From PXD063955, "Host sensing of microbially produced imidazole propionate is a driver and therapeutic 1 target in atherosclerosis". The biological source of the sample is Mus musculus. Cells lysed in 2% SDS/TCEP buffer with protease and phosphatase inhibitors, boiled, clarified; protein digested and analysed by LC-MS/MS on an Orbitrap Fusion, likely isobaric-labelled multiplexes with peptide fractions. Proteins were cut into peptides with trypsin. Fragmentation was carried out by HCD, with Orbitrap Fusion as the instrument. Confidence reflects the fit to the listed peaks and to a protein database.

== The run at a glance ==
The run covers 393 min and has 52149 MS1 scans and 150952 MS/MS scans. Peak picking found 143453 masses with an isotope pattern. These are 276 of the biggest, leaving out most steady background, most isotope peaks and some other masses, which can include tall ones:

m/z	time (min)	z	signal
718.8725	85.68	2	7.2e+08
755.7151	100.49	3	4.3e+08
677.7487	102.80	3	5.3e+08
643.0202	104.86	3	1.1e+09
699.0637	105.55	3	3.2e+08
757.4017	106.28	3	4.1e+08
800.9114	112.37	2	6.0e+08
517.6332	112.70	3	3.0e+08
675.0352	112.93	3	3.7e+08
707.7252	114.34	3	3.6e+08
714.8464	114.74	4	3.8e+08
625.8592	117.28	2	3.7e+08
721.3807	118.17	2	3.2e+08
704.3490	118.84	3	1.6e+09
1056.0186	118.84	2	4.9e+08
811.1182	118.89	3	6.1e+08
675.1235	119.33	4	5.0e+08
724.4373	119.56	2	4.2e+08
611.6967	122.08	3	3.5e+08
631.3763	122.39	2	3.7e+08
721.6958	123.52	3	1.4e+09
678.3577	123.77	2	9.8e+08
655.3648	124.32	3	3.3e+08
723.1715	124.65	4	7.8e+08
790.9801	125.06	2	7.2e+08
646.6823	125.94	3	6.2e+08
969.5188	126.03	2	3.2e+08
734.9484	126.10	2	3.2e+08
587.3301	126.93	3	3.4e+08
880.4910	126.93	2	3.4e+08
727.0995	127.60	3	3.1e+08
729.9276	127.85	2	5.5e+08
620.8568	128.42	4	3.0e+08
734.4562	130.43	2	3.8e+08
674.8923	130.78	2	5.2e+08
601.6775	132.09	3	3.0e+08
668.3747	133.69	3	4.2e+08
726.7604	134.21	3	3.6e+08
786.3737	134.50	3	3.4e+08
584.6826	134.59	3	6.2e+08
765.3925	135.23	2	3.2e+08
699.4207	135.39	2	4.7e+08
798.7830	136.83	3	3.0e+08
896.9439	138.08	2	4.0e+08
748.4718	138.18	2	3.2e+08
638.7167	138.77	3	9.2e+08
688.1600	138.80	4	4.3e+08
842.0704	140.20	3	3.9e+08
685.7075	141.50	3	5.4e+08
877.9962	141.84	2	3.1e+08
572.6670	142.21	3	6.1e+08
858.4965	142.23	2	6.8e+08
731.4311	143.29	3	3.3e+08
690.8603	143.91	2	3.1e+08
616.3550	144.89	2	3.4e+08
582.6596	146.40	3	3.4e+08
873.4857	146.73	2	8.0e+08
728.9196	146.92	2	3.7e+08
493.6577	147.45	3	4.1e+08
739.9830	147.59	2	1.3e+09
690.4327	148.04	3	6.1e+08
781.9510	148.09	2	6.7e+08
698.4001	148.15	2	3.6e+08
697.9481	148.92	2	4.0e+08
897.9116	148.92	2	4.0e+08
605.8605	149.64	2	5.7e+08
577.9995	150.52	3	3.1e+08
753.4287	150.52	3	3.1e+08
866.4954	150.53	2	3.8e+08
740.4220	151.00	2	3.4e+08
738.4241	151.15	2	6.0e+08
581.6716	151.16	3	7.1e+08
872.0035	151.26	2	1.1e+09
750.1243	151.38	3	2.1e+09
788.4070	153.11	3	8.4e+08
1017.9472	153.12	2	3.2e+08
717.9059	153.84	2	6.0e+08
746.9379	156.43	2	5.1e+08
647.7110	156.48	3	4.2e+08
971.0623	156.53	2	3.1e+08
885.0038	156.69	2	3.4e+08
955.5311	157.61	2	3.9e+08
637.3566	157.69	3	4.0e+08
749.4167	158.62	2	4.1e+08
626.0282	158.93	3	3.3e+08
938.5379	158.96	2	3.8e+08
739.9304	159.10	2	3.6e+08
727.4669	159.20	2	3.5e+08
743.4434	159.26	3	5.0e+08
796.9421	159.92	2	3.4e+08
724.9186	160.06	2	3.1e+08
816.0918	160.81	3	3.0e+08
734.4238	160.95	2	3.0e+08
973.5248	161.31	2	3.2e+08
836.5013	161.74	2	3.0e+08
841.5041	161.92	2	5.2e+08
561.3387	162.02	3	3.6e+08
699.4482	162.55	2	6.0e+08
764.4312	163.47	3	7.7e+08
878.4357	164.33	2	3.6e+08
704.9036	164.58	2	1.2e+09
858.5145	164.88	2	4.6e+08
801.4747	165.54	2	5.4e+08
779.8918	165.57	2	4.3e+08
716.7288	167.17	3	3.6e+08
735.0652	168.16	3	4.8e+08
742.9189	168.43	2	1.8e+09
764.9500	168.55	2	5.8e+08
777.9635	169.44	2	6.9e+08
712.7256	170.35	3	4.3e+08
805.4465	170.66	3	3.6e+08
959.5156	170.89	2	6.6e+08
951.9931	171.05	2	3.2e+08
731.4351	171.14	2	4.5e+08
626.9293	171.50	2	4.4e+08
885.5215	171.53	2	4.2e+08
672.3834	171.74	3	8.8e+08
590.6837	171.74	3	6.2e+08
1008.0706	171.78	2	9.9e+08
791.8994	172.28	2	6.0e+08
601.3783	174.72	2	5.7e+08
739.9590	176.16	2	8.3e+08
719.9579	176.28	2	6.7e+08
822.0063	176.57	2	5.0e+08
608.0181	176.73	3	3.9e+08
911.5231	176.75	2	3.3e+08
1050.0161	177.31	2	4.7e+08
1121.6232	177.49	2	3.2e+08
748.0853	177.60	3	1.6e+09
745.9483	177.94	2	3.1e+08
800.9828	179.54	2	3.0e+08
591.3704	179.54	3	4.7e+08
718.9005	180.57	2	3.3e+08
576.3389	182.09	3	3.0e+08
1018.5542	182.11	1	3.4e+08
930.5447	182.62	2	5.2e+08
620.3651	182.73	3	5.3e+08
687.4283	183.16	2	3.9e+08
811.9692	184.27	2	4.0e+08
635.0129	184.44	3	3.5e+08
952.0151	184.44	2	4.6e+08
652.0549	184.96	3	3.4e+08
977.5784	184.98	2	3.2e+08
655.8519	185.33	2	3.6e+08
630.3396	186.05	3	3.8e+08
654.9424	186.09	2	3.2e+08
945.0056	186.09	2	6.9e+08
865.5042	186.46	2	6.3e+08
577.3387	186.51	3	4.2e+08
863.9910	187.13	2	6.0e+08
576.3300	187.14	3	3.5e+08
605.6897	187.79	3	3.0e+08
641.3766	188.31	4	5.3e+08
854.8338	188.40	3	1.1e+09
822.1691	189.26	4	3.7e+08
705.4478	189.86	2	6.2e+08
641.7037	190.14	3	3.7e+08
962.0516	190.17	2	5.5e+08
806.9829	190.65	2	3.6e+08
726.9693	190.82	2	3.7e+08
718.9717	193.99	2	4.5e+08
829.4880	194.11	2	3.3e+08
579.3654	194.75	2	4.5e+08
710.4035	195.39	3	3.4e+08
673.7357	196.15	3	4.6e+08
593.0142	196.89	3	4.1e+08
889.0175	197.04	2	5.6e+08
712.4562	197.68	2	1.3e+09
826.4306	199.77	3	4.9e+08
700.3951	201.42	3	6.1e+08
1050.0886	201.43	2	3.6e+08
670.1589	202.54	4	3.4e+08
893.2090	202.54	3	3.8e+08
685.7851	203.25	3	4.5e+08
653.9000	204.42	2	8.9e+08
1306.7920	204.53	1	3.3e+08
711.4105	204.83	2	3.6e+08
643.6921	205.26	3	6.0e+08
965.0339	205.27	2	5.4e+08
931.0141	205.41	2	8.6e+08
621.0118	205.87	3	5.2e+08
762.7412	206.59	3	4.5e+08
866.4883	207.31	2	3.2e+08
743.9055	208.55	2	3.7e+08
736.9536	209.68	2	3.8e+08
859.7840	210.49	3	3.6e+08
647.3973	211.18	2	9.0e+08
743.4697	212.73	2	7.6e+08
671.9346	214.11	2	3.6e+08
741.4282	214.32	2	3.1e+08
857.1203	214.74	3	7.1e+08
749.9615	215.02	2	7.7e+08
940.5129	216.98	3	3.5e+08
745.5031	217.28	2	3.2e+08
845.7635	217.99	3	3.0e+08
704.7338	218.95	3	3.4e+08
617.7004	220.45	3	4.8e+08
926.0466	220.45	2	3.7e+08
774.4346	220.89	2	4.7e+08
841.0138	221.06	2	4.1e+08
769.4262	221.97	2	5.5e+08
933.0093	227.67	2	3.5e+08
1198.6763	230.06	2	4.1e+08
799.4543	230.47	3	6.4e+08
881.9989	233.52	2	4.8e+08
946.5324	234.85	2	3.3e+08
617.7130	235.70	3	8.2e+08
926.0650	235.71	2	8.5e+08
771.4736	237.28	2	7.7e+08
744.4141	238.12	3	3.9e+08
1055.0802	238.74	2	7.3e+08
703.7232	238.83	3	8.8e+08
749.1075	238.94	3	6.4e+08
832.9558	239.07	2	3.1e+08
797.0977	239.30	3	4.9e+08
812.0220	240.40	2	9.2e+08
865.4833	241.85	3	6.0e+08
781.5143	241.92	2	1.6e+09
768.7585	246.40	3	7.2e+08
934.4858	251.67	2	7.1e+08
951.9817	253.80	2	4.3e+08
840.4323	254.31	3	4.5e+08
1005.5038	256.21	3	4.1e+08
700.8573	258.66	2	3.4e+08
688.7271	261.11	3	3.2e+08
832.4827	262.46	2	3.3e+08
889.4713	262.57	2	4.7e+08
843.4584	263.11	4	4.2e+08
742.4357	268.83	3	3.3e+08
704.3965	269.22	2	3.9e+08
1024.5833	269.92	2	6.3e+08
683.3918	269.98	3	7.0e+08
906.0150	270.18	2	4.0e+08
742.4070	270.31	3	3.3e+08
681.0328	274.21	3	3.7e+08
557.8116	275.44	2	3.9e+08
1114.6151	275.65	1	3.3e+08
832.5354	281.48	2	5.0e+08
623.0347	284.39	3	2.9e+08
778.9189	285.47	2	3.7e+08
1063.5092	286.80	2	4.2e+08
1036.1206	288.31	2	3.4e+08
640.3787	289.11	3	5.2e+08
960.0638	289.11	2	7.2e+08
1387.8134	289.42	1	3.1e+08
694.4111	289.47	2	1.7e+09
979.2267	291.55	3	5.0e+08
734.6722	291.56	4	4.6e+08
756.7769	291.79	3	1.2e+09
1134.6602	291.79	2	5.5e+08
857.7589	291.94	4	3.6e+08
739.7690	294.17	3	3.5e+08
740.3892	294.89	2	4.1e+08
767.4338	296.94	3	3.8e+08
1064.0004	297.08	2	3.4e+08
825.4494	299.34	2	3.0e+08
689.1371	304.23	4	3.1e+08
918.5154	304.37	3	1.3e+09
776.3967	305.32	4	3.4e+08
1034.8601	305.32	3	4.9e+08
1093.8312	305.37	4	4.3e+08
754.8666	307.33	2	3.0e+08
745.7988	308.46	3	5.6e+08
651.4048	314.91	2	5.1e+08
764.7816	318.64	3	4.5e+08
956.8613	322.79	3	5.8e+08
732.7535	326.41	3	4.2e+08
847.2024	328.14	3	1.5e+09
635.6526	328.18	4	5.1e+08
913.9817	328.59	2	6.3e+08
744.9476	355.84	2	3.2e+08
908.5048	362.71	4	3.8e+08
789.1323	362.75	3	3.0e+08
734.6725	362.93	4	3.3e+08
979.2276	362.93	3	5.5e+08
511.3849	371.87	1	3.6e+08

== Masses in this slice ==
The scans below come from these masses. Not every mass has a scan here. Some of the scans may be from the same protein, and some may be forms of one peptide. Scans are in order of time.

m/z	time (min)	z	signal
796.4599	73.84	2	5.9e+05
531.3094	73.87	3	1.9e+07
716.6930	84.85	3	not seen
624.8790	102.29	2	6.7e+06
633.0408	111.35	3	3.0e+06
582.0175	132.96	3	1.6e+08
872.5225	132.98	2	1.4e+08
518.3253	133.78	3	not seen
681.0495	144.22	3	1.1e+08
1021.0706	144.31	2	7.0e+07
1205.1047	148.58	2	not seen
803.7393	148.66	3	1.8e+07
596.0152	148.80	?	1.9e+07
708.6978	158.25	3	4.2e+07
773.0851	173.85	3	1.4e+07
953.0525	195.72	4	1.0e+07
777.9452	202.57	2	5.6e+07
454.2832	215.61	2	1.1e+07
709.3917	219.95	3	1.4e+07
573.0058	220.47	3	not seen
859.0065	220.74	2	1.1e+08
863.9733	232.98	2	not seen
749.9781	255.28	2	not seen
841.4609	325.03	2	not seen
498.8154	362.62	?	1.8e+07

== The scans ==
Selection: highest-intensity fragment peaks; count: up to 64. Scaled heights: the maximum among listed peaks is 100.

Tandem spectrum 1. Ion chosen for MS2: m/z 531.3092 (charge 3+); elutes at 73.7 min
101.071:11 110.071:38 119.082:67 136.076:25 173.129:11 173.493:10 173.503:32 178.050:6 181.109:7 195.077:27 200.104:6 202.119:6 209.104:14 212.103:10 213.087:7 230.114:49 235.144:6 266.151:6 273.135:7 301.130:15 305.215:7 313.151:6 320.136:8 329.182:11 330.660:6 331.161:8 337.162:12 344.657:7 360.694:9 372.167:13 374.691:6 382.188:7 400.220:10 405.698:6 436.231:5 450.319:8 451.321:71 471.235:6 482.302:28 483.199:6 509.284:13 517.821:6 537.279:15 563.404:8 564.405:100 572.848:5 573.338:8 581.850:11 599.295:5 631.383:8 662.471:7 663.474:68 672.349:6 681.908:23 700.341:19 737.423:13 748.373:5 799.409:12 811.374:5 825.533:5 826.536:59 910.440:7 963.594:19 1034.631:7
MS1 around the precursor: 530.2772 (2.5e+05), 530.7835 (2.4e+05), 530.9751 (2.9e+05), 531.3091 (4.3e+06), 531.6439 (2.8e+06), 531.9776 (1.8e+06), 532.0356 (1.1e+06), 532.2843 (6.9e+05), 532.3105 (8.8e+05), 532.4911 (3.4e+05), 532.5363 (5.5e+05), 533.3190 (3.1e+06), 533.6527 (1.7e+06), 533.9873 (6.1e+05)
Annotated peaks: 101.07 imm. Q | 110.07 imm. H | 136.08 imm. Y | 181.11 int. AH-CO | 200.10 int. QA | 202.12 a2 | 209.10 int. AH | 212.10 b2-H2O | 213.09 b2-NH3 | 230.11 b2 | 273.14 int. HY-CO | 301.13 int. HY | 305.22 whole tag | 313.15 b3-H2O | 329.18 int. QTV | 331.16 b3 | 337.16 int. QAH | 372.17 int. AHY | 374.69 b7-H2O++ | 400.22 int. TVQA | 436.23 int. VQAH | 451.32 y1 | 471.24 int. AHYV | 482.30 y5++ | 517.82 y6++ | 564.41 y2 | 573.34 y7-NH3++ | 581.85 y7++ | 631.38 y8++ | 663.47 y3 | 681.91 y9++ | 737.42 y10-NH3++ | 748.37 b7-H2O | 826.54 y4 | 963.59 y5 | 1034.63 y6
Suggested sequence: TQTVQAHYVLK(+304.21), probability 0.99
Source protein: Alpha-2-macroglobulin (A2M, Q7SIH1, Bos taurus), a common contaminant

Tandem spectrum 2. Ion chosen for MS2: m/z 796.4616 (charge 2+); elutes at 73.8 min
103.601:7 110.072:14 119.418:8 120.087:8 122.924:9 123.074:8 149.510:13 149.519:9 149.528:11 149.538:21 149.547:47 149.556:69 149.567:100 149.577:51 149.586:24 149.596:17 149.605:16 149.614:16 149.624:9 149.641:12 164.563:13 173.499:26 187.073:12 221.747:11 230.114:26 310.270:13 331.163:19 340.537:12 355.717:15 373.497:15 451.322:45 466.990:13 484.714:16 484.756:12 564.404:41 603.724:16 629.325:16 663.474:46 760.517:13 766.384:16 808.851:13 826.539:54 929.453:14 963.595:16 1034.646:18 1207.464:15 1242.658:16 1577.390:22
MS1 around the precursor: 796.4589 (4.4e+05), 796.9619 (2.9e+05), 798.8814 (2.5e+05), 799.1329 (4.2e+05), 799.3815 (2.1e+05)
Same neutral mass as scan 1, in a different charge state and at about the same time. The peaks in common include that scan's b2, b3, y1, y2, y3, y4, y5 and y6.
Annotated peaks: 110.07 imm. H | 230.11 b2 | 331.16 b3 | 451.32 y1 | 564.40 y2 | 629.33 b6 | 663.47 y3 | 766.38 b7 | 826.54 y4 | 929.45 b8 | 963.60 y5 | 1034.65 y6
Suggested sequence: TQTVQAHYVLK(+304.21), probability 0.99
Source protein: Alpha-2-macroglobulin (A2M, Q7SIH1, Bos taurus), a common contaminant

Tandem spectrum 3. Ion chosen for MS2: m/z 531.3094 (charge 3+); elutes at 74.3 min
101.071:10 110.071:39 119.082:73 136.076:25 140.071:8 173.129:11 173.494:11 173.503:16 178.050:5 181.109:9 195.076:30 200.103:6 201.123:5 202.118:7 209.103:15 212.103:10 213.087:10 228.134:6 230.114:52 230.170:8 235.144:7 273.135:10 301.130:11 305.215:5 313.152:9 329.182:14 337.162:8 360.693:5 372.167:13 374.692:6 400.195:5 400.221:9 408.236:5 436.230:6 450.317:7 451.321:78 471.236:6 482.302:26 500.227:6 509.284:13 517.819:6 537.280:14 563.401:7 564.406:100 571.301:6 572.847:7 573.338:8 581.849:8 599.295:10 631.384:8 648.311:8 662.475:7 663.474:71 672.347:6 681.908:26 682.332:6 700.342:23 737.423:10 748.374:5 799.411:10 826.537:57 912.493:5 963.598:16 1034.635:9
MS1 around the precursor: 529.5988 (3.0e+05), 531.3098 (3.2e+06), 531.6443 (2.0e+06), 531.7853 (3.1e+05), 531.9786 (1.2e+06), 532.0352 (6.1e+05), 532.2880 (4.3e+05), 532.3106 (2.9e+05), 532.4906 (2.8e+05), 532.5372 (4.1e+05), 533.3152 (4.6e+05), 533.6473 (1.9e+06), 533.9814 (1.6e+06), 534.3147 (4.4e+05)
The same precursor as scan 1. Recurring here: that scan's y4, y5, y5++, y6, y6++, y7++, y8++ and y9++.
Annotated peaks: 101.07 imm. Q | 110.07 imm. H | 136.08 imm. Y | 173.13 int. TV-CO | 181.11 int. AH-CO | 200.10 int. QA | 201.12 int. TV | 202.12 a2 | 209.10 int. AH | 212.10 b2-H2O | 213.09 b2-NH3 | 228.13 int. VQ | 230.11 b2 | 273.14 int. HY-CO | 301.13 int. HY | 305.22 whole tag | 313.15 b3-H2O | 329.18 int. QTV | 337.16 int. QAH | 372.17 int. AHY | 374.69 b7-H2O++ | 400.20 int. HYV | 400.22 int. TVQA | 436.23 int. VQAH | 451.32 y1 | 471.24 int. AHYV | 482.30 y5++ | 500.23 int. QAHY | 517.82 y6++ | 564.41 y2 | 571.30 b10++ | 573.34 y7-NH3++ | 581.85 y7++ | 631.38 y8++ | 663.47 y3 | 681.91 y9++ | 737.42 y10-NH3++ | 748.37 b7-H2O | 826.54 y4 | 963.60 y5 | 1034.64 y6
Suggested sequence: TQTVQAHYVLK(+304.21), probability 0.99
Source protein: Alpha-2-macroglobulin (A2M, Q7SIH1, Bos taurus), a common contaminant

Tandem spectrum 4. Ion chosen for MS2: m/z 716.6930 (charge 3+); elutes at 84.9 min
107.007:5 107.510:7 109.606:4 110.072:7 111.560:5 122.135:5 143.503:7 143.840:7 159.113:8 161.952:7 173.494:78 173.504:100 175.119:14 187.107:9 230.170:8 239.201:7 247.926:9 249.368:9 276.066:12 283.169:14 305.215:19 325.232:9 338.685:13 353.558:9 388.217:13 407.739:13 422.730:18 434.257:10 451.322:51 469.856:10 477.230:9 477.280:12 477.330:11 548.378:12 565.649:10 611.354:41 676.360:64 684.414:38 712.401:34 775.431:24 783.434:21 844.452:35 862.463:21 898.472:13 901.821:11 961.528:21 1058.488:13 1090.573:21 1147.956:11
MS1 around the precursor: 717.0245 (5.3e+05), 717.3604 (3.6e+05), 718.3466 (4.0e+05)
Annotated peaks: 159.11 int. VS-CO | 187.11 int. VS | 276.07 int. C(+57.02)D | 305.22 whole tag | 434.26 b1 | 451.32 y1 | 611.35 y2 | 676.36 b3 | 712.40 y3 | 775.43 b4 | 783.43 y4 | 844.45 b5-H2O | 862.46 b5 | 898.47 y5 | 961.53 b6 | 1058.49 y6 | 1090.57 b7
Suggested sequence: (+304.21)-ENQVSVEC(+57.02)DATC(+57.02)K(+304.21), probability 0.99
Source protein: Nuclear transcription factor, X-box binding-like 1 (Nfxl1, E9Q8I7)

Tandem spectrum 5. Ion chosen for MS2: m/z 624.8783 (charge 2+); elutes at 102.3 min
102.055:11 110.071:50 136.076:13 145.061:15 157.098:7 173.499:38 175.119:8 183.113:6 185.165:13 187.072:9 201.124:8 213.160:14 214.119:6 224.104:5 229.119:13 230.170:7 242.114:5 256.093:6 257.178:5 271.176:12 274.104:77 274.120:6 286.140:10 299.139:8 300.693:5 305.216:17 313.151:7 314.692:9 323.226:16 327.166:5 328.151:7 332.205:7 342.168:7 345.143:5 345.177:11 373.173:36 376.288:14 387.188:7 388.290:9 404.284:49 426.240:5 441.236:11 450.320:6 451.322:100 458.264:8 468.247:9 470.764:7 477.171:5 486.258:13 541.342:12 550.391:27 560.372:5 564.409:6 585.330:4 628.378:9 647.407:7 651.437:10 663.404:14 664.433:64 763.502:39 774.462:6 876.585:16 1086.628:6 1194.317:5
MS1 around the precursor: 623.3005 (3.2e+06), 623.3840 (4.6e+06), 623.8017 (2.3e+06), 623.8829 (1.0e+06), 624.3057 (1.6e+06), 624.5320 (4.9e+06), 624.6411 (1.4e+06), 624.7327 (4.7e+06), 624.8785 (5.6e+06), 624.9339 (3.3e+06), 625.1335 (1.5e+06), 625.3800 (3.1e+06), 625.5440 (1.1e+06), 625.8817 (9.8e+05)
Annotated peaks: 102.06 imm. E | 145.06 b2 | 185.17 int. VL-CO | 187.07 int. GE | 201.12 int. EV-CO | 213.16 int. VL | 214.12 int. VN | 229.12 int. EV | 256.09 b3-H2O | 274.10 b3 | 286.14 int. GEV | 305.22 whole tag | 345.18 a4 | 373.17 b4 | 451.32 y1 | 458.26 a5 | 468.25 b5-H2O | 486.26 b5 | 550.39 y2 | 585.33 b6 | 647.41 y3-NH3 | 664.43 y3 | 763.50 y4 | 876.59 y5
Suggested sequence: SGEVLVNVK(+304.21), probability 0.99
Source protein: Eukaryotic translation initiation factor 3 subunit I (Eif3i, Q9QZD9)

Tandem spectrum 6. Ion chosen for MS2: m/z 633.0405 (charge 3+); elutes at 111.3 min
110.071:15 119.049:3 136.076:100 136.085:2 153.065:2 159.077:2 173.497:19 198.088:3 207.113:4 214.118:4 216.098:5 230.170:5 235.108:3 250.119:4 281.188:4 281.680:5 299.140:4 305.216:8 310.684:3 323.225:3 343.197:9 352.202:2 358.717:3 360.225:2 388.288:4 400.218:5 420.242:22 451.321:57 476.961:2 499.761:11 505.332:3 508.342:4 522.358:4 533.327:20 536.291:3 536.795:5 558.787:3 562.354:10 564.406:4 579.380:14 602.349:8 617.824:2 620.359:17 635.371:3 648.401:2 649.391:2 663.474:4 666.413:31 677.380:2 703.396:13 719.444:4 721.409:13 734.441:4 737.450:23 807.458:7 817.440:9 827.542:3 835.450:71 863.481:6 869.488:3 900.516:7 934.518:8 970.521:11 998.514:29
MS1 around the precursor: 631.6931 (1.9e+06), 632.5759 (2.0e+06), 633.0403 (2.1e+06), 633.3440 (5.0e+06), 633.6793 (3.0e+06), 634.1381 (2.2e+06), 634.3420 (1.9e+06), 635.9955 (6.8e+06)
Relative to scan 2, the neutral mass is about 305.19 Da heavier. Shared peaks include scan 2's y1, y2 and y3. Moved by the same mass: that scan's b6 to 934.52.
Annotated peaks: 110.07 imm. H | 136.08 imm. Y | 305.22 whole tag | 451.32 y1 | 536.29 b7++ | 564.41 y2 | 617.82 b8++ | 635.37 b3 | 663.47 y3 | 734.44 b4 | 863.48 b5 | 934.52 b6
Suggested sequence: (+304.21)-TQTVQ(+0.98)AHYVLK(+304.21), probability 0.98
Source protein: Alpha-2-macroglobulin (A2M, Q7SIH1, Bos taurus), a common contaminant

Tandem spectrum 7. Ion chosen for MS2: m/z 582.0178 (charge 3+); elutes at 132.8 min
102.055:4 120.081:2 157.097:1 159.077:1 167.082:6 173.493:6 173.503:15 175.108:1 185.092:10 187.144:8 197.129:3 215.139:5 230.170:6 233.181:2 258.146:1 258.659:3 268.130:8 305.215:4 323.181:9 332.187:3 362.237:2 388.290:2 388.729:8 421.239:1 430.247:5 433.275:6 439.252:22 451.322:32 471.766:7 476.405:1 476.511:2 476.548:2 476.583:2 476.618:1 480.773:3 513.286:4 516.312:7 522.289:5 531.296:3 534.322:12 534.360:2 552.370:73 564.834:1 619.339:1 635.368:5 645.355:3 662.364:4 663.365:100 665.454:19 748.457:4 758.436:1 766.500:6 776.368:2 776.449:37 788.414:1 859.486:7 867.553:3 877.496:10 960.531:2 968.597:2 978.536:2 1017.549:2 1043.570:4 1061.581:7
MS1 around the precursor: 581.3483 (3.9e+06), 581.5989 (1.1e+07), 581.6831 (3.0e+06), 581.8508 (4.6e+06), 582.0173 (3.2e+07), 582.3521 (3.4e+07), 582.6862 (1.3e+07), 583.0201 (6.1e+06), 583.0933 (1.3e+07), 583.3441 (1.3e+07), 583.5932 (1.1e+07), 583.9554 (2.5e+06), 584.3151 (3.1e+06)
Annotated peaks: 102.06 imm. E | 187.14 int. IT-CO | 197.13 int. IT-H2O | 215.14 int. IT | 305.22 whole tag | 362.24 b1 | 433.28 b2 | 451.32 y1 | 516.31 b3-H2O | 534.32 b3 | 534.36 y2-H2O | 552.37 y2 | 635.37 a4 | 645.36 b4-H2O | 663.37 b4 | 665.45 y3 | 748.46 a5 | 758.44 b5-H2O | 766.50 y4 | 776.45 b5 | 859.49 b6-H2O | 867.55 y5 | 877.50 b6 | 960.53 b7-H2O | 968.60 y6 | 1061.58 b8-H2O
Suggested sequence: (+304.21)-GATEITTTITK(+304.21), probability 0.99
Source protein: Alpha-2-macroglobulin (A2M, Q7SIH1, Bos taurus), a common contaminant

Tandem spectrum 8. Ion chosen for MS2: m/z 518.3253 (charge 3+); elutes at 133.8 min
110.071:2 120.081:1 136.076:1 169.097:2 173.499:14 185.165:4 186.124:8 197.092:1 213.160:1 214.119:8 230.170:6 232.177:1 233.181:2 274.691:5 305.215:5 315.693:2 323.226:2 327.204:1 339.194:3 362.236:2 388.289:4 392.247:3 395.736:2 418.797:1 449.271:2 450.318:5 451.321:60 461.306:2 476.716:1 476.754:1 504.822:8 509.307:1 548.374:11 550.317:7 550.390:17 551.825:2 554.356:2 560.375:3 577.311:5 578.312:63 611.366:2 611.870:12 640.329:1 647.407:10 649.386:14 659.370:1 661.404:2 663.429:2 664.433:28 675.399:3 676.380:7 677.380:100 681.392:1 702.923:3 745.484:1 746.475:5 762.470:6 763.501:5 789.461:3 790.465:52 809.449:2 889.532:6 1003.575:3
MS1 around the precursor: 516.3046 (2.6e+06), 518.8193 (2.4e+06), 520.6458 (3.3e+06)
Relative to scan 5, the neutral mass is about 304.21 Da heavier. Recurring here: scan 5's y1, y2, y3 and y4. Shifted by that mass: that scan's b2 to 449.27, b3 to 578.31, b4 to 677.38, b5 to 790.47, b6 to 889.53.
Annotated peaks: 185.17 int. VL-CO | 186.12 int. VN-CO | 213.16 int. VL | 214.12 int. VN | 305.22 whole tag | 327.20 int. LVN | 392.25 b1 | 449.27 b2 | 451.32 y1 | 550.32 a3 | 550.39 y2 | 578.31 b3 | 647.41 y3-NH3 | 649.39 a4 | 659.37 b4-H2O | 664.43 y3 | 677.38 b4 | 746.48 y4-NH3 | 762.47 a5 | 763.50 y4 | 790.47 b5 | 889.53 b6 | 1003.58 b7
Suggested sequence: (+304.21)-SGEVLVNVK(+304.21), probability 0.99
Source protein: Eukaryotic translation initiation factor 3 subunit I (Eif3i, Q9QZD9)

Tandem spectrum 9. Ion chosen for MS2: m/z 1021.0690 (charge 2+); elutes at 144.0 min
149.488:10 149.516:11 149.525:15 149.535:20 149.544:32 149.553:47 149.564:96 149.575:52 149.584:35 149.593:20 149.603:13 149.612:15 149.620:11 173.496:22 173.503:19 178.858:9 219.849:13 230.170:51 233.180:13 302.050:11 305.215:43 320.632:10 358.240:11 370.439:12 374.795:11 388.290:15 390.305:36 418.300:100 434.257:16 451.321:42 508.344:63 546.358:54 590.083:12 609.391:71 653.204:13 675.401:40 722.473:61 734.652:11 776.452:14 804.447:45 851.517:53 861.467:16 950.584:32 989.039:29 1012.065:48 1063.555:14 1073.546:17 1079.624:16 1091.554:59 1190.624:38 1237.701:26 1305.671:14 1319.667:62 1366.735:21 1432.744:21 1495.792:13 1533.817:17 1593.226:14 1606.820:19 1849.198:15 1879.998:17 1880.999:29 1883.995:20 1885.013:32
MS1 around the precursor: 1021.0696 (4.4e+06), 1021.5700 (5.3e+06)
Annotated peaks: 305.22 whole tag | 390.31 a1 | 418.30 b1 | 451.32 y1 | 508.34 y2 | 546.36 b2 | 609.39 y3 | 675.40 b3 | 722.47 y4 | 776.45 a4 | 804.45 b4 | 851.52 y5 | 861.47 b5 | 950.58 y6 | 1012.07 precursor-H2O++ | 1063.56 a7 | 1073.55 b7-H2O | 1079.62 y7 | 1091.55 b7 | 1190.62 b8 | 1237.70 y9 | 1319.67 b9 | 1366.74 y10 | 1432.74 b10 | 1495.79 y11 | 1606.82 y12-NH3
Suggested sequence: (+304.21)-IQEEGTEVELTGK(+304.21), probability 0.99
Source protein: Alpha-2-macroglobulin (A2M, Q7SIH1, Bos taurus), a common contaminant

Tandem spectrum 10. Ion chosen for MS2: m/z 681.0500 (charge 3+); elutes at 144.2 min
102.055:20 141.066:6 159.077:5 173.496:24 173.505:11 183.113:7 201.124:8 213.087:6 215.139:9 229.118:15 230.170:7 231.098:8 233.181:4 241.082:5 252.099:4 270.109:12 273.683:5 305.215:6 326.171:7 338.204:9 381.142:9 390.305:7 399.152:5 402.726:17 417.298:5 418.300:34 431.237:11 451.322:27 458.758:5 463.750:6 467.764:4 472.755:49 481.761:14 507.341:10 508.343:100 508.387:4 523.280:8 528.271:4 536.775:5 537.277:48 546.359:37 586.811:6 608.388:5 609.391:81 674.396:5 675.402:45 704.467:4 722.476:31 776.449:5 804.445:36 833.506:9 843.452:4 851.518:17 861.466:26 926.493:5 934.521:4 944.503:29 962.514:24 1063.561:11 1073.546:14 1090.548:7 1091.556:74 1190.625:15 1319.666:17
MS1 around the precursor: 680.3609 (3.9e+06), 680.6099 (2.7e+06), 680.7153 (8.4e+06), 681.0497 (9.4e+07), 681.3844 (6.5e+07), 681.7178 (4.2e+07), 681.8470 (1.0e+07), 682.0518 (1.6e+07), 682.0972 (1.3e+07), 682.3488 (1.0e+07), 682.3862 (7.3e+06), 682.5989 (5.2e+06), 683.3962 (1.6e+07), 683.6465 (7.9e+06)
The same neutral mass as scan 9, at another charge and at about the same time. Recurring here: scan 9's b7, b8, b9, y1, y2, y3, y4 and y5.
Annotated peaks: 102.06 imm. E | 141.07 int. GT-H2O | 159.08 int. GT | 201.12 int. EV-CO | 213.09 int. TE-H2O | 215.14 int. LT | 229.12 int. EV | 231.10 int. TE | 305.22 whole tag | 390.31 a1 | 418.30 b1 | 451.32 y1 | 508.34 y2 | 546.36 b2 | 609.39 y3 | 675.40 b3 | 704.47 y4-H2O | 722.48 y4 | 776.45 a4 | 804.45 b4 | 833.51 y5-H2O | 843.45 b5-H2O | 851.52 y5 | 861.47 b5 | 934.52 a6 | 944.50 b6-H2O | 962.51 b6 | 1063.56 a7 | 1073.55 b7-H2O | 1091.56 b7 | 1190.63 b8 | 1319.67 b9
Suggested sequence: (+304.21)-IQEEGTEVELTGK(+304.21), probability 0.99
Source protein: Alpha-2-macroglobulin (A2M, Q7SIH1, Bos taurus), a common contaminant

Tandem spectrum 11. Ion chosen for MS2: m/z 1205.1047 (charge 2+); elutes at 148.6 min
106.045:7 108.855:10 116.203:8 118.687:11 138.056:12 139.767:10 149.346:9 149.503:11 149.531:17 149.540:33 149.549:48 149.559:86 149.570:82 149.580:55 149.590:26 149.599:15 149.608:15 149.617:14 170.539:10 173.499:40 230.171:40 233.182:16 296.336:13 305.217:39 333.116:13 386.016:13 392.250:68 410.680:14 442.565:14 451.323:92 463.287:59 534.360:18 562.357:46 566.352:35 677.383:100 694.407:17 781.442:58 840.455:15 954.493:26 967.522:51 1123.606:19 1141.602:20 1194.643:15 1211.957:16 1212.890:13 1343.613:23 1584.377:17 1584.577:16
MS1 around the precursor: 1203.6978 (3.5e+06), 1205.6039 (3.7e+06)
Annotated peaks: 305.22 whole tag | 392.25 b1 | 451.32 y1 | 463.29 b2 | 534.36 a3 | 562.36 b3 | 566.35 y2 | 677.38 b4 | 694.41 y3 | 781.44 y4 | 840.46 b5 | 954.49 b6 | 967.52 y5 | 1123.61 y7 | 1194.64 y8
Suggested sequence: (+304.21)-SAVDYNTC(+57.02)AGVWSQDK(+304.21), probability 0.99
Source protein: YTH domain-containing family protein 2 (Ythdf2, Q91YT7)

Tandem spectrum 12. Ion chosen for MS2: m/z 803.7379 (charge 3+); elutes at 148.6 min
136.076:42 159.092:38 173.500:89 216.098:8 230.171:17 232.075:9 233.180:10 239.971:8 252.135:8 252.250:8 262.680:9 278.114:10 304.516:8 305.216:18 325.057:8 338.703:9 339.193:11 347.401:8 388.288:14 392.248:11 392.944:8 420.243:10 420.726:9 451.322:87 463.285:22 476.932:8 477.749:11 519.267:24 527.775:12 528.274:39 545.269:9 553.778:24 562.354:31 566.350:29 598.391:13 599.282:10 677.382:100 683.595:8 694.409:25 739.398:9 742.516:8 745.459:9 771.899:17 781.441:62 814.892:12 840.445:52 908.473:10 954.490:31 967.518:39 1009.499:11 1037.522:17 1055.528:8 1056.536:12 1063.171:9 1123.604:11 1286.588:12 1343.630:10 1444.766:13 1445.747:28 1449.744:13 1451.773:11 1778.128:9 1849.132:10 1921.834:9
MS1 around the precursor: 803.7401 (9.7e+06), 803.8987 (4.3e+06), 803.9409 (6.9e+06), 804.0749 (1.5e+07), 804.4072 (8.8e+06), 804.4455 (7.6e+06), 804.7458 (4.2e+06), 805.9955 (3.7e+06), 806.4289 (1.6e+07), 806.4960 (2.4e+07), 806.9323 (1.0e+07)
Same neutral mass as scan 11, in a different charge state and at about the same time. Shared peaks include scan 11's b5, b6, y1, y2, y3, y4, y5 and y7.
Annotated peaks: 136.08 imm. Y | 159.09 imm. W | 216.10 int. NT | 232.08 int. C(+57.02)A | 278.11 int. YN | 305.22 whole tag | 338.70 y3-H2O++ | 339.19 y3-NH3++ | 392.25 b1 | 451.32 y1 | 463.29 b2 | 562.35 b3 | 566.35 y2 | 677.38 b4 | 694.41 y3 | 781.44 y4 | 840.45 b5 | 954.49 b6 | 967.52 y5 | 1037.52 b7-H2O | 1055.53 b7 | 1123.60 y7 | 1343.63 b10
Suggested sequence: (+304.21)-SAVDYNTC(+57.02)AGVWSQDK(+304.21), probability 0.99
Source protein: YTH domain-containing family protein 2 (Ythdf2, Q91YT7)

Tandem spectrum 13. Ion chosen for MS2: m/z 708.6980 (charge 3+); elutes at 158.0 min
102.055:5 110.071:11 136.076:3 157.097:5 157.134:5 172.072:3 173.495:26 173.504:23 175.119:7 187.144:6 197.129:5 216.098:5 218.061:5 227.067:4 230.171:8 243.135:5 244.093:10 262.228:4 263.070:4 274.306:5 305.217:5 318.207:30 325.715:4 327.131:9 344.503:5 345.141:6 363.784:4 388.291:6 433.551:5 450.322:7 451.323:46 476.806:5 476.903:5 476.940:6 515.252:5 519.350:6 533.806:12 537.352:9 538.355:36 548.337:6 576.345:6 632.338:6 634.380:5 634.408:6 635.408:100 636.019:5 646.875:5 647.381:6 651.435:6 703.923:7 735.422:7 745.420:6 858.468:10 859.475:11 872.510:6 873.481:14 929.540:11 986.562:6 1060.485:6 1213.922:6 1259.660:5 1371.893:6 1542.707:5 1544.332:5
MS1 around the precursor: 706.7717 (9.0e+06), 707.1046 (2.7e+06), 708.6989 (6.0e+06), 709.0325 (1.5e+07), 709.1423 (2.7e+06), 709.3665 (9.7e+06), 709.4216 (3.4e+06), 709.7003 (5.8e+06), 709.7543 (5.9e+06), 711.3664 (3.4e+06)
Annotated peaks: no assignments
Suggested sequence: unidentified

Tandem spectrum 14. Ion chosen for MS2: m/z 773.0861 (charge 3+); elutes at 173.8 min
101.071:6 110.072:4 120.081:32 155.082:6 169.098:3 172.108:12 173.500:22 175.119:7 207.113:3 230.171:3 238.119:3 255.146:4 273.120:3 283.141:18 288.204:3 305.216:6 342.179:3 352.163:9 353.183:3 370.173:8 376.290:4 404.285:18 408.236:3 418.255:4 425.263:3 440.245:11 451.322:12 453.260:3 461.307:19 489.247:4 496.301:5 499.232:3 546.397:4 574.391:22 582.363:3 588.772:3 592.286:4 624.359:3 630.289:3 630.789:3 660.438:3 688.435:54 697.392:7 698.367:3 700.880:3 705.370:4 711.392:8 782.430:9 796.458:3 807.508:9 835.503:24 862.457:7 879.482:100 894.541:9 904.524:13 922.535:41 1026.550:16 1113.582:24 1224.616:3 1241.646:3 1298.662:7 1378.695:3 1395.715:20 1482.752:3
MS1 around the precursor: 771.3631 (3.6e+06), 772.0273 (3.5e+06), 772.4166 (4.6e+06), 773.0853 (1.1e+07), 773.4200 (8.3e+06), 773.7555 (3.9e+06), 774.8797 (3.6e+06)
Annotated peaks: 101.07 imm. Q | 110.07 imm. H | 120.08 imm. F | 155.08 int. PG | 169.10 int. PA | 175.12 y1 | 273.12 int. GQS | 283.14 int. PGQ | 288.20 y2 | 305.22 whole tag | 370.17 int. SPGQ | 376.29 a1 | 404.29 b1 | 408.24 y3-NH3 | 425.26 y3 | 440.25 y8++ | 461.31 b2 | 496.30 y4 | 546.40 a3 | 574.39 b3 | 592.29 int. PASQAH | 624.36 y5 | 660.44 a4 | 688.44 b4 | 698.37 y13++ | 711.39 y6 | 782.43 y7 | 807.51 a5 | 835.50 b5 | 862.46 y8-NH3 | 879.48 y8 | 894.54 a6 | 904.52 b6-H2O | 922.54 b6 | 1026.55 y9 | 1113.58 y10 | 1224.62 y11-NH3 | 1241.65 y11 | 1298.66 y12 | 1378.70 y13-NH3 | 1395.72 y13 | 1482.75 y14
Suggested sequence: (+304.21)-VGLNFSPGQSFPASQAHLR, probability 0.99
Source protein: Alpha-2-macroglobulin (A2M, Q7SIH1, Bos taurus), a common contaminant

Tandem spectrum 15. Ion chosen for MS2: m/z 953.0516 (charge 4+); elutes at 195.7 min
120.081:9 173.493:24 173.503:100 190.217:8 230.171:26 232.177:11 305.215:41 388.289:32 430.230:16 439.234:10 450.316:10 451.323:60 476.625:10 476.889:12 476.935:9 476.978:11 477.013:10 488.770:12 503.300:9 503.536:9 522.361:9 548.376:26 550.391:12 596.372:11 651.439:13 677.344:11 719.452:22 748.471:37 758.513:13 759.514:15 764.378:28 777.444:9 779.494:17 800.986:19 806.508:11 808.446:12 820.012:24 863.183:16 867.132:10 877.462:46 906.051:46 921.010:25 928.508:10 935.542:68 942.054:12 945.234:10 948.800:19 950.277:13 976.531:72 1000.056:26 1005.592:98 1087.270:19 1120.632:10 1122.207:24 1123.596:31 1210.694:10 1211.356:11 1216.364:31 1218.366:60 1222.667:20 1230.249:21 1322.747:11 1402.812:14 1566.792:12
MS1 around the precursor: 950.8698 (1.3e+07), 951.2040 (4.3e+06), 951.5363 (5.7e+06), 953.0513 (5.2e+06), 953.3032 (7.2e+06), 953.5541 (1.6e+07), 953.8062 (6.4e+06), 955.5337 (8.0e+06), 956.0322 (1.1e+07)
Annotated peaks: 120.08 imm. F | 305.22 whole tag | 451.32 y1 | 503.30 y6++ | 550.39 y2 | 596.37 int. YK(+304.21) | 651.44 y3 | 677.34 b3 | 719.45 y7++ | 748.47 y11+++ | 764.38 b4 | 777.44 int. QTDK(+304.21) | 779.49 y4 | 800.99 y8++ | 806.51 int. K(+304.21)PIY | 863.18 y14+++ | 877.46 b5 | 906.05 y10++ | 935.54 b16+++ | 945.23 y16+++ | 948.80 precursor-NH3++++ | 976.53 b6 | 1000.06 b12++ | 1005.59 y6 | 1087.27 b20+++ | 1122.21 y11++ | 1123.60 b7 | 1222.67 b8 | 1230.25 y13++ | 1402.81 b16++ | 1566.79 b11
Suggested sequence: (+304.21)-NEESLVFVQTDK(+304.21)PIYK(+304.21)PEQTVK(+304.21), probability 0.99
Source protein: Alpha-2-macroglobulin (A2M, Q7SIH1, Bos taurus), a common contaminant

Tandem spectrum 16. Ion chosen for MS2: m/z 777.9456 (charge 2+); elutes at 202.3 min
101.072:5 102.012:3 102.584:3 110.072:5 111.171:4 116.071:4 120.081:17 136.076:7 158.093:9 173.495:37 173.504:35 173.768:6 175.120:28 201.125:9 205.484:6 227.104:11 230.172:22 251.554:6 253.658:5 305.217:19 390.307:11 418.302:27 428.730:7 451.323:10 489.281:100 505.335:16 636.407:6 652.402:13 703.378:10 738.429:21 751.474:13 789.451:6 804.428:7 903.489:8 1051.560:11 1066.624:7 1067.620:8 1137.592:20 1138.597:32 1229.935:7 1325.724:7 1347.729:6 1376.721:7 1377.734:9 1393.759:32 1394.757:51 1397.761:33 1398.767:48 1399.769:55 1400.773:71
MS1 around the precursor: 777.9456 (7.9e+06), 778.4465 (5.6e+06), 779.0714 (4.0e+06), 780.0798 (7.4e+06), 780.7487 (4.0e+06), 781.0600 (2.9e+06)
Annotated peaks: 120.08 imm. F | 158.09 y1-NH3 | 175.12 y1 | 305.22 whole tag | 390.31 a1 | 418.30 b1 | 489.28 y4 | 505.34 b2 | 652.40 b3 | 703.38 y6 | 751.47 b4 | 804.43 y7 | 903.49 y8 | 1066.62 b7 | 1067.62 b7 isotope | 1137.59 y10
Suggested sequence: (+304.21)-LSFVTVDSNLR, probability 0.99
Source protein: Alpha-2-macroglobulin (A2M, Q7SIH1, Bos taurus), a common contaminant

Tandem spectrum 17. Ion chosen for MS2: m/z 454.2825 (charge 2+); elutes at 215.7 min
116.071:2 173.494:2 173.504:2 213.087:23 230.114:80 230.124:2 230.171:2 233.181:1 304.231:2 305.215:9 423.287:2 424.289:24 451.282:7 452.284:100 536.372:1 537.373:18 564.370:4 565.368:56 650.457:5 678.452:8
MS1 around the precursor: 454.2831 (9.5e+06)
Annotated peaks: no assignments
Suggested sequence: no reliable match

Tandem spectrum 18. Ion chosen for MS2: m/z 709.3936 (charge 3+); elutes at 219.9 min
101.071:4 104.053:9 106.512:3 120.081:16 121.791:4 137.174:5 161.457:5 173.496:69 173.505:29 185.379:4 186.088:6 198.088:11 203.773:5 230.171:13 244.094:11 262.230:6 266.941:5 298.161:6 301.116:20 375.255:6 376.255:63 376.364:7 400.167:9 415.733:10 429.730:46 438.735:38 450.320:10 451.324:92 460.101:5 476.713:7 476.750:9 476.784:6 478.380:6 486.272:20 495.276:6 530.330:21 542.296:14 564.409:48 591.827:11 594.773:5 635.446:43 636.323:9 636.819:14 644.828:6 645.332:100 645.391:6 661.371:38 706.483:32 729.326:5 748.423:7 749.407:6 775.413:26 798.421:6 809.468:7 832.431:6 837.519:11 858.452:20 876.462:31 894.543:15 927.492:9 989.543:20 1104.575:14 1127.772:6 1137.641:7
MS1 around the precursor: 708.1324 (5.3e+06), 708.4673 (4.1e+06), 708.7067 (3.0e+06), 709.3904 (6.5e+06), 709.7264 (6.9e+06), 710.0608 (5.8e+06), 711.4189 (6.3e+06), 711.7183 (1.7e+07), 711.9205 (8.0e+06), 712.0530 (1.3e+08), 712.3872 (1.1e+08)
Annotated peaks: 101.07 imm. Q | 104.05 imm. M | 186.09 int. QG | 244.09 int. DQ | 301.12 int. DQG | 376.26 b1 | 400.17 int. PGMN | 451.32 y1 | 530.33 b3 | 564.41 y2 | 635.45 y3 | 661.37 b4 | 706.48 y4 | 775.41 b5 | 837.52 y5 | 858.45 b6-H2O | 876.46 b6 | 894.54 y6 | 989.54 b7 | 1104.58 b8 | 1137.64 y8
Suggested sequence: (+304.21)-APGMNTIDQGMAALK(+304.21), probability 0.99
Source protein: YTH domain-containing family protein 2 (Ythdf2, Q91YT7)

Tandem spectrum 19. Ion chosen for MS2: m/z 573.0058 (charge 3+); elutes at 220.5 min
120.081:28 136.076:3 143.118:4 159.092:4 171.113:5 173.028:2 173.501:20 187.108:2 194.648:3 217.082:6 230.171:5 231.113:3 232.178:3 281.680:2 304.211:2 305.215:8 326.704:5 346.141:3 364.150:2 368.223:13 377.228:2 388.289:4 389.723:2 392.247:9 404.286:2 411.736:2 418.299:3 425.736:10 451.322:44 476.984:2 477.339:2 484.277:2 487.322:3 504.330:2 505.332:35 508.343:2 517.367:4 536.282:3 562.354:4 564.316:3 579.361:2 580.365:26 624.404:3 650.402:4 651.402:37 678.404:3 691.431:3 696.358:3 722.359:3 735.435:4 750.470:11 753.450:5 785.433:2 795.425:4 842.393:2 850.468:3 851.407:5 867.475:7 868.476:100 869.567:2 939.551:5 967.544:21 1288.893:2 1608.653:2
Annotated peaks: 120.08 imm. F | 143.12 int. VA-CO | 171.11 int. VA | 217.08 int. TD | 281.68 y2-H2O++ | 305.22 whole tag | 346.14 int. FTD-H2O | 364.15 int. FTD | 392.25 b1 | 451.32 y1 | 477.34 a2 | 487.32 b2-H2O | 505.33 b2 | 562.35 y2-H2O | 580.37 y2 | 624.40 a3 | 651.40 y3 | 735.44 b4-H2O | 750.47 y4 | 753.45 b4 | 850.47 b5-H2O | 868.48 b5 | 939.55 a6 | 967.54 b6
Suggested sequence: (+304.21)-SLFTDVVAEK(+304.21), probability 0.99
Source protein: Alpha-2-macroglobulin (A2M, Q7SIH1, Bos taurus), a common contaminant

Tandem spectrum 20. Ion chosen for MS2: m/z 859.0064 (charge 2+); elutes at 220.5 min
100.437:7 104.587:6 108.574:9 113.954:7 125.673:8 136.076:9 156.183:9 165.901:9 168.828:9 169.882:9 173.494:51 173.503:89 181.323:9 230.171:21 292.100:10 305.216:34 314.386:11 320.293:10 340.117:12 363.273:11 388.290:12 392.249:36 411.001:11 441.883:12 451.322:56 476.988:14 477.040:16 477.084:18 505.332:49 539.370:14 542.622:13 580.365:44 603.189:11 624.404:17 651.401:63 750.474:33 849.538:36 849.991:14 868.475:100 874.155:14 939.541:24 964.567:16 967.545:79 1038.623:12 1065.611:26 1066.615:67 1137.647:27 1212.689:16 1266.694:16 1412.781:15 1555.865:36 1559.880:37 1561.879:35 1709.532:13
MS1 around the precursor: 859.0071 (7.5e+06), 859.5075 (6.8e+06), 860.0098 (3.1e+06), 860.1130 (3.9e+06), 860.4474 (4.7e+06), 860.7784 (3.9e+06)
Same neutral mass as scan 19, at another charge and at about the same time. Recurring here: scan 19's b1, b2, b5, b6, y1, y2, y3 and y4.
Annotated peaks: 305.22 whole tag | 392.25 b1 | 451.32 y1 | 505.33 b2 | 580.37 y2 | 624.40 a3 | 651.40 y3 | 750.47 y4 | 849.54 y5 | 868.48 b5 | 964.57 y6 | 967.55 b6 | 1038.62 a7 | 1065.61 y7 | 1066.62 b7 | 1137.65 b8 | 1212.69 y8 | 1266.69 b9
Suggested sequence: (+304.21)-SLFTDVVAEK(+304.21), probability 0.99
Source protein: Alpha-2-macroglobulin (A2M, Q7SIH1, Bos taurus), a common contaminant

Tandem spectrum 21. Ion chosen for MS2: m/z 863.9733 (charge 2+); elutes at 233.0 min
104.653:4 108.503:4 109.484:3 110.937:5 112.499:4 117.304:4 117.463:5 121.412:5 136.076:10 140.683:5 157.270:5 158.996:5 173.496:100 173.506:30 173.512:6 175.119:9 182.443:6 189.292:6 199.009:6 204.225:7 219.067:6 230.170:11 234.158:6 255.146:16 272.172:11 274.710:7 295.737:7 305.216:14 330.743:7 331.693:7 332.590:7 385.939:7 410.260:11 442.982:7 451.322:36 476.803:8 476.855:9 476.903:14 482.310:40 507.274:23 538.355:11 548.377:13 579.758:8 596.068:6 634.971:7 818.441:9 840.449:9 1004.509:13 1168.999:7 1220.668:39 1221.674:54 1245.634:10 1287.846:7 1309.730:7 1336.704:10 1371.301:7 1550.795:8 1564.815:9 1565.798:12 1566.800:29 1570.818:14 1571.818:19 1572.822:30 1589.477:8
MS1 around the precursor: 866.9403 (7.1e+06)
Annotated peaks: 136.08 imm. Y | 175.12 y1 | 255.15 y2-NH3 | 272.17 y2 | 305.22 whole tag | 482.31 y4 | 507.27 b2 | 840.45 b5 | 1220.67 y10 | 1221.67 y10 isotope | 1245.63 b8
Suggested sequence: (+304.21)-SN(+0.98)SFVYLEPLPR, probability 0.60
Source protein: Alpha-2-macroglobulin (A2M, Q7SIH1, Bos taurus), a common contaminant, if the peptide is right

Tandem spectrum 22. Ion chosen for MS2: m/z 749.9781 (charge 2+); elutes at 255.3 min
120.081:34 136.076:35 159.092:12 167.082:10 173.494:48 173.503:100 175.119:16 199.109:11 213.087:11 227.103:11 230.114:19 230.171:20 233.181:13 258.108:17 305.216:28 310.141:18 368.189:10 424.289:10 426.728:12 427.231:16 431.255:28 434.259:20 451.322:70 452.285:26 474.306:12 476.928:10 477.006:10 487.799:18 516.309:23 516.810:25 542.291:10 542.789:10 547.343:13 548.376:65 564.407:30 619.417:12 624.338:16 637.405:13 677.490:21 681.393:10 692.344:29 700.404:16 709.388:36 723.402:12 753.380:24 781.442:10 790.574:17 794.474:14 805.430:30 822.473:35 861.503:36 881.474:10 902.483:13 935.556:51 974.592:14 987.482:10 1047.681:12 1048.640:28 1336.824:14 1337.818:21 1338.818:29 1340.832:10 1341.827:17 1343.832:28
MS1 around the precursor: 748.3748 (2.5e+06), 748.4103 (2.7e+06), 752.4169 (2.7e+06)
Annotated peaks: 120.08 imm. F | 305.22 whole tag | 424.29 a1 | 451.32 y1 | 452.29 b1 | 564.41 y2 | 677.49 y3 | 681.39 a3 | 709.39 b3 | 790.57 y4 | 794.47 a4 | 822.47 b4 | 935.56 b5 | 1047.68 y6 | 1048.64 b6
Suggested sequence: (+304.21)-FQELLLK(+304.21), probability 0.95
Source protein: PIH1 domain-containing protein 1 (Pih1d1, Q9CQJ2)

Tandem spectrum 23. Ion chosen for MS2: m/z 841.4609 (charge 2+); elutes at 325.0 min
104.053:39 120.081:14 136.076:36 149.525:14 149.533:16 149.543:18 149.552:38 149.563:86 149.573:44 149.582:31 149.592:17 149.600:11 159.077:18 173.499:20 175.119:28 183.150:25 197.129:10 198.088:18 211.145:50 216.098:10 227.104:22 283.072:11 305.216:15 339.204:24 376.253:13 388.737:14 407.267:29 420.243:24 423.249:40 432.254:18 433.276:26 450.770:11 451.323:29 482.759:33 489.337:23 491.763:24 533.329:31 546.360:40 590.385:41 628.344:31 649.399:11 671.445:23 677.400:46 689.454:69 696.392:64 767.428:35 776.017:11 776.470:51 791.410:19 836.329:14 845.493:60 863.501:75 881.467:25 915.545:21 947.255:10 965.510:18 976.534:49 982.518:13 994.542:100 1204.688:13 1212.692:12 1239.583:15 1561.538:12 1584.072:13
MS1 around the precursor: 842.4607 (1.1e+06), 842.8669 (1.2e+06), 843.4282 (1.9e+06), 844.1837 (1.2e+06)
Annotated peaks: 104.05 imm. M | 305.22 whole tag | 433.28 b1 | 546.36 b2 | 677.40 b3 | 776.47 b4 | 845.49 b5-H2O | 863.50 b5 | 976.53 b6-H2O | 994.54 b6 | 1204.69 b8
Suggested sequence: (+304.21)-QLMVSMPLLTASS, probability 0.98
Source protein: PIH1 domain-containing protein 1 (Pih1d1, Q9CQJ2)

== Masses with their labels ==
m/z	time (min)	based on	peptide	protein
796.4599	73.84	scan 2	TQTVQAHYVLK(+304.21)	A2M of Bos taurus, a contaminant
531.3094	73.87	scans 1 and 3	TQTVQAHYVLK(+304.21)	A2M of Bos taurus, a contaminant
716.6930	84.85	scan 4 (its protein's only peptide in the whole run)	(+304.21)-ENQVSVEC(+57.02)DATC(+57.02)K(+304.21)	Nfxl1 (rests on one peptide)
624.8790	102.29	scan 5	SGEVLVNVK(+304.21)	Eif3i
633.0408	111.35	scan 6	(+304.21)-TQTVQ(+0.98)AHYVLK(+304.21)	A2M of Bos taurus, a contaminant
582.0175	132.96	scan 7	(+304.21)-GATEITTTITK(+304.21)	A2M of Bos taurus, a contaminant
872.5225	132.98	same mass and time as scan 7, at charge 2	(+304.21)-GATEITTTITK(+304.21)	A2M of Bos taurus, a contaminant
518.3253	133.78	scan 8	(+304.21)-SGEVLVNVK(+304.21)	Eif3i
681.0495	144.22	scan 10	(+304.21)-IQEEGTEVELTGK(+304.21)	A2M of Bos taurus, a contaminant
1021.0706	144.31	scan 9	(+304.21)-IQEEGTEVELTGK(+304.21)	A2M of Bos taurus, a contaminant
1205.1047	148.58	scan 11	(+304.21)-SAVDYNTC(+57.02)AGVWSQDK(+304.21)	Ythdf2
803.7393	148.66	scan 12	(+304.21)-SAVDYNTC(+57.02)AGVWSQDK(+304.21)	Ythdf2
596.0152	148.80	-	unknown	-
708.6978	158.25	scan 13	unknown	-
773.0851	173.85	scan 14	(+304.21)-VGLNFSPGQSFPASQAHLR	A2M of Bos taurus, a contaminant
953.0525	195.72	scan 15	(+304.21)-NEESLVFVQTDK(+304.21)PIYK(+304.21)PEQTVK(+304.21)	A2M of Bos taurus, a contaminant
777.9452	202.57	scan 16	(+304.21)-LSFVTVDSNLR	A2M of Bos taurus, a contaminant
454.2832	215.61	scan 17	unknown	-
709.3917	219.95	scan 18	(+304.21)-APGMNTIDQGMAALK(+304.21)	Ythdf2
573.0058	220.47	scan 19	(+304.21)-SLFTDVVAEK(+304.21)	A2M of Bos taurus, a contaminant
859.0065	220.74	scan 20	(+304.21)-SLFTDVVAEK(+304.21)	A2M of Bos taurus, a contaminant
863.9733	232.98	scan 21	(+304.21)-SN(+0.98)SFVYLEPLPR (uncertain)	A2M of Bos taurus, a contaminant, if the peptide is right
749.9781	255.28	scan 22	(+304.21)-FQELLLK(+304.21)	Pih1d1
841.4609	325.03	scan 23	(+304.21)-QLMVSMPLLTASS	Pih1d1
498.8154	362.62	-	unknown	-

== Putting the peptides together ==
- Scans 1, 2, 3, 6, 7, 9, 10, 14, 15, 16, 19 and 20: 7 peptides of Alpha-2-macroglobulin (A2M, Q7SIH1, Bos taurus), a common contaminant. These scans cover residues 72-81, 124-145, 326-360, 473-483 and 568-586 of its 1510 residues. Scan 21 may belong here too.
- Scans 11, 12 and 18: 2 peptides of YTH domain-containing family protein 2 (Ythdf2, Q91YT7). These scans cover residues 179-193 and 475-490 of its 579 residues.
- Scans 22 and 23: 2 peptides of PIH1 domain-containing protein 1 (Pih1d1, Q9CQJ2). These scans cover residues 24-30 and 278-290 of its 290 residues.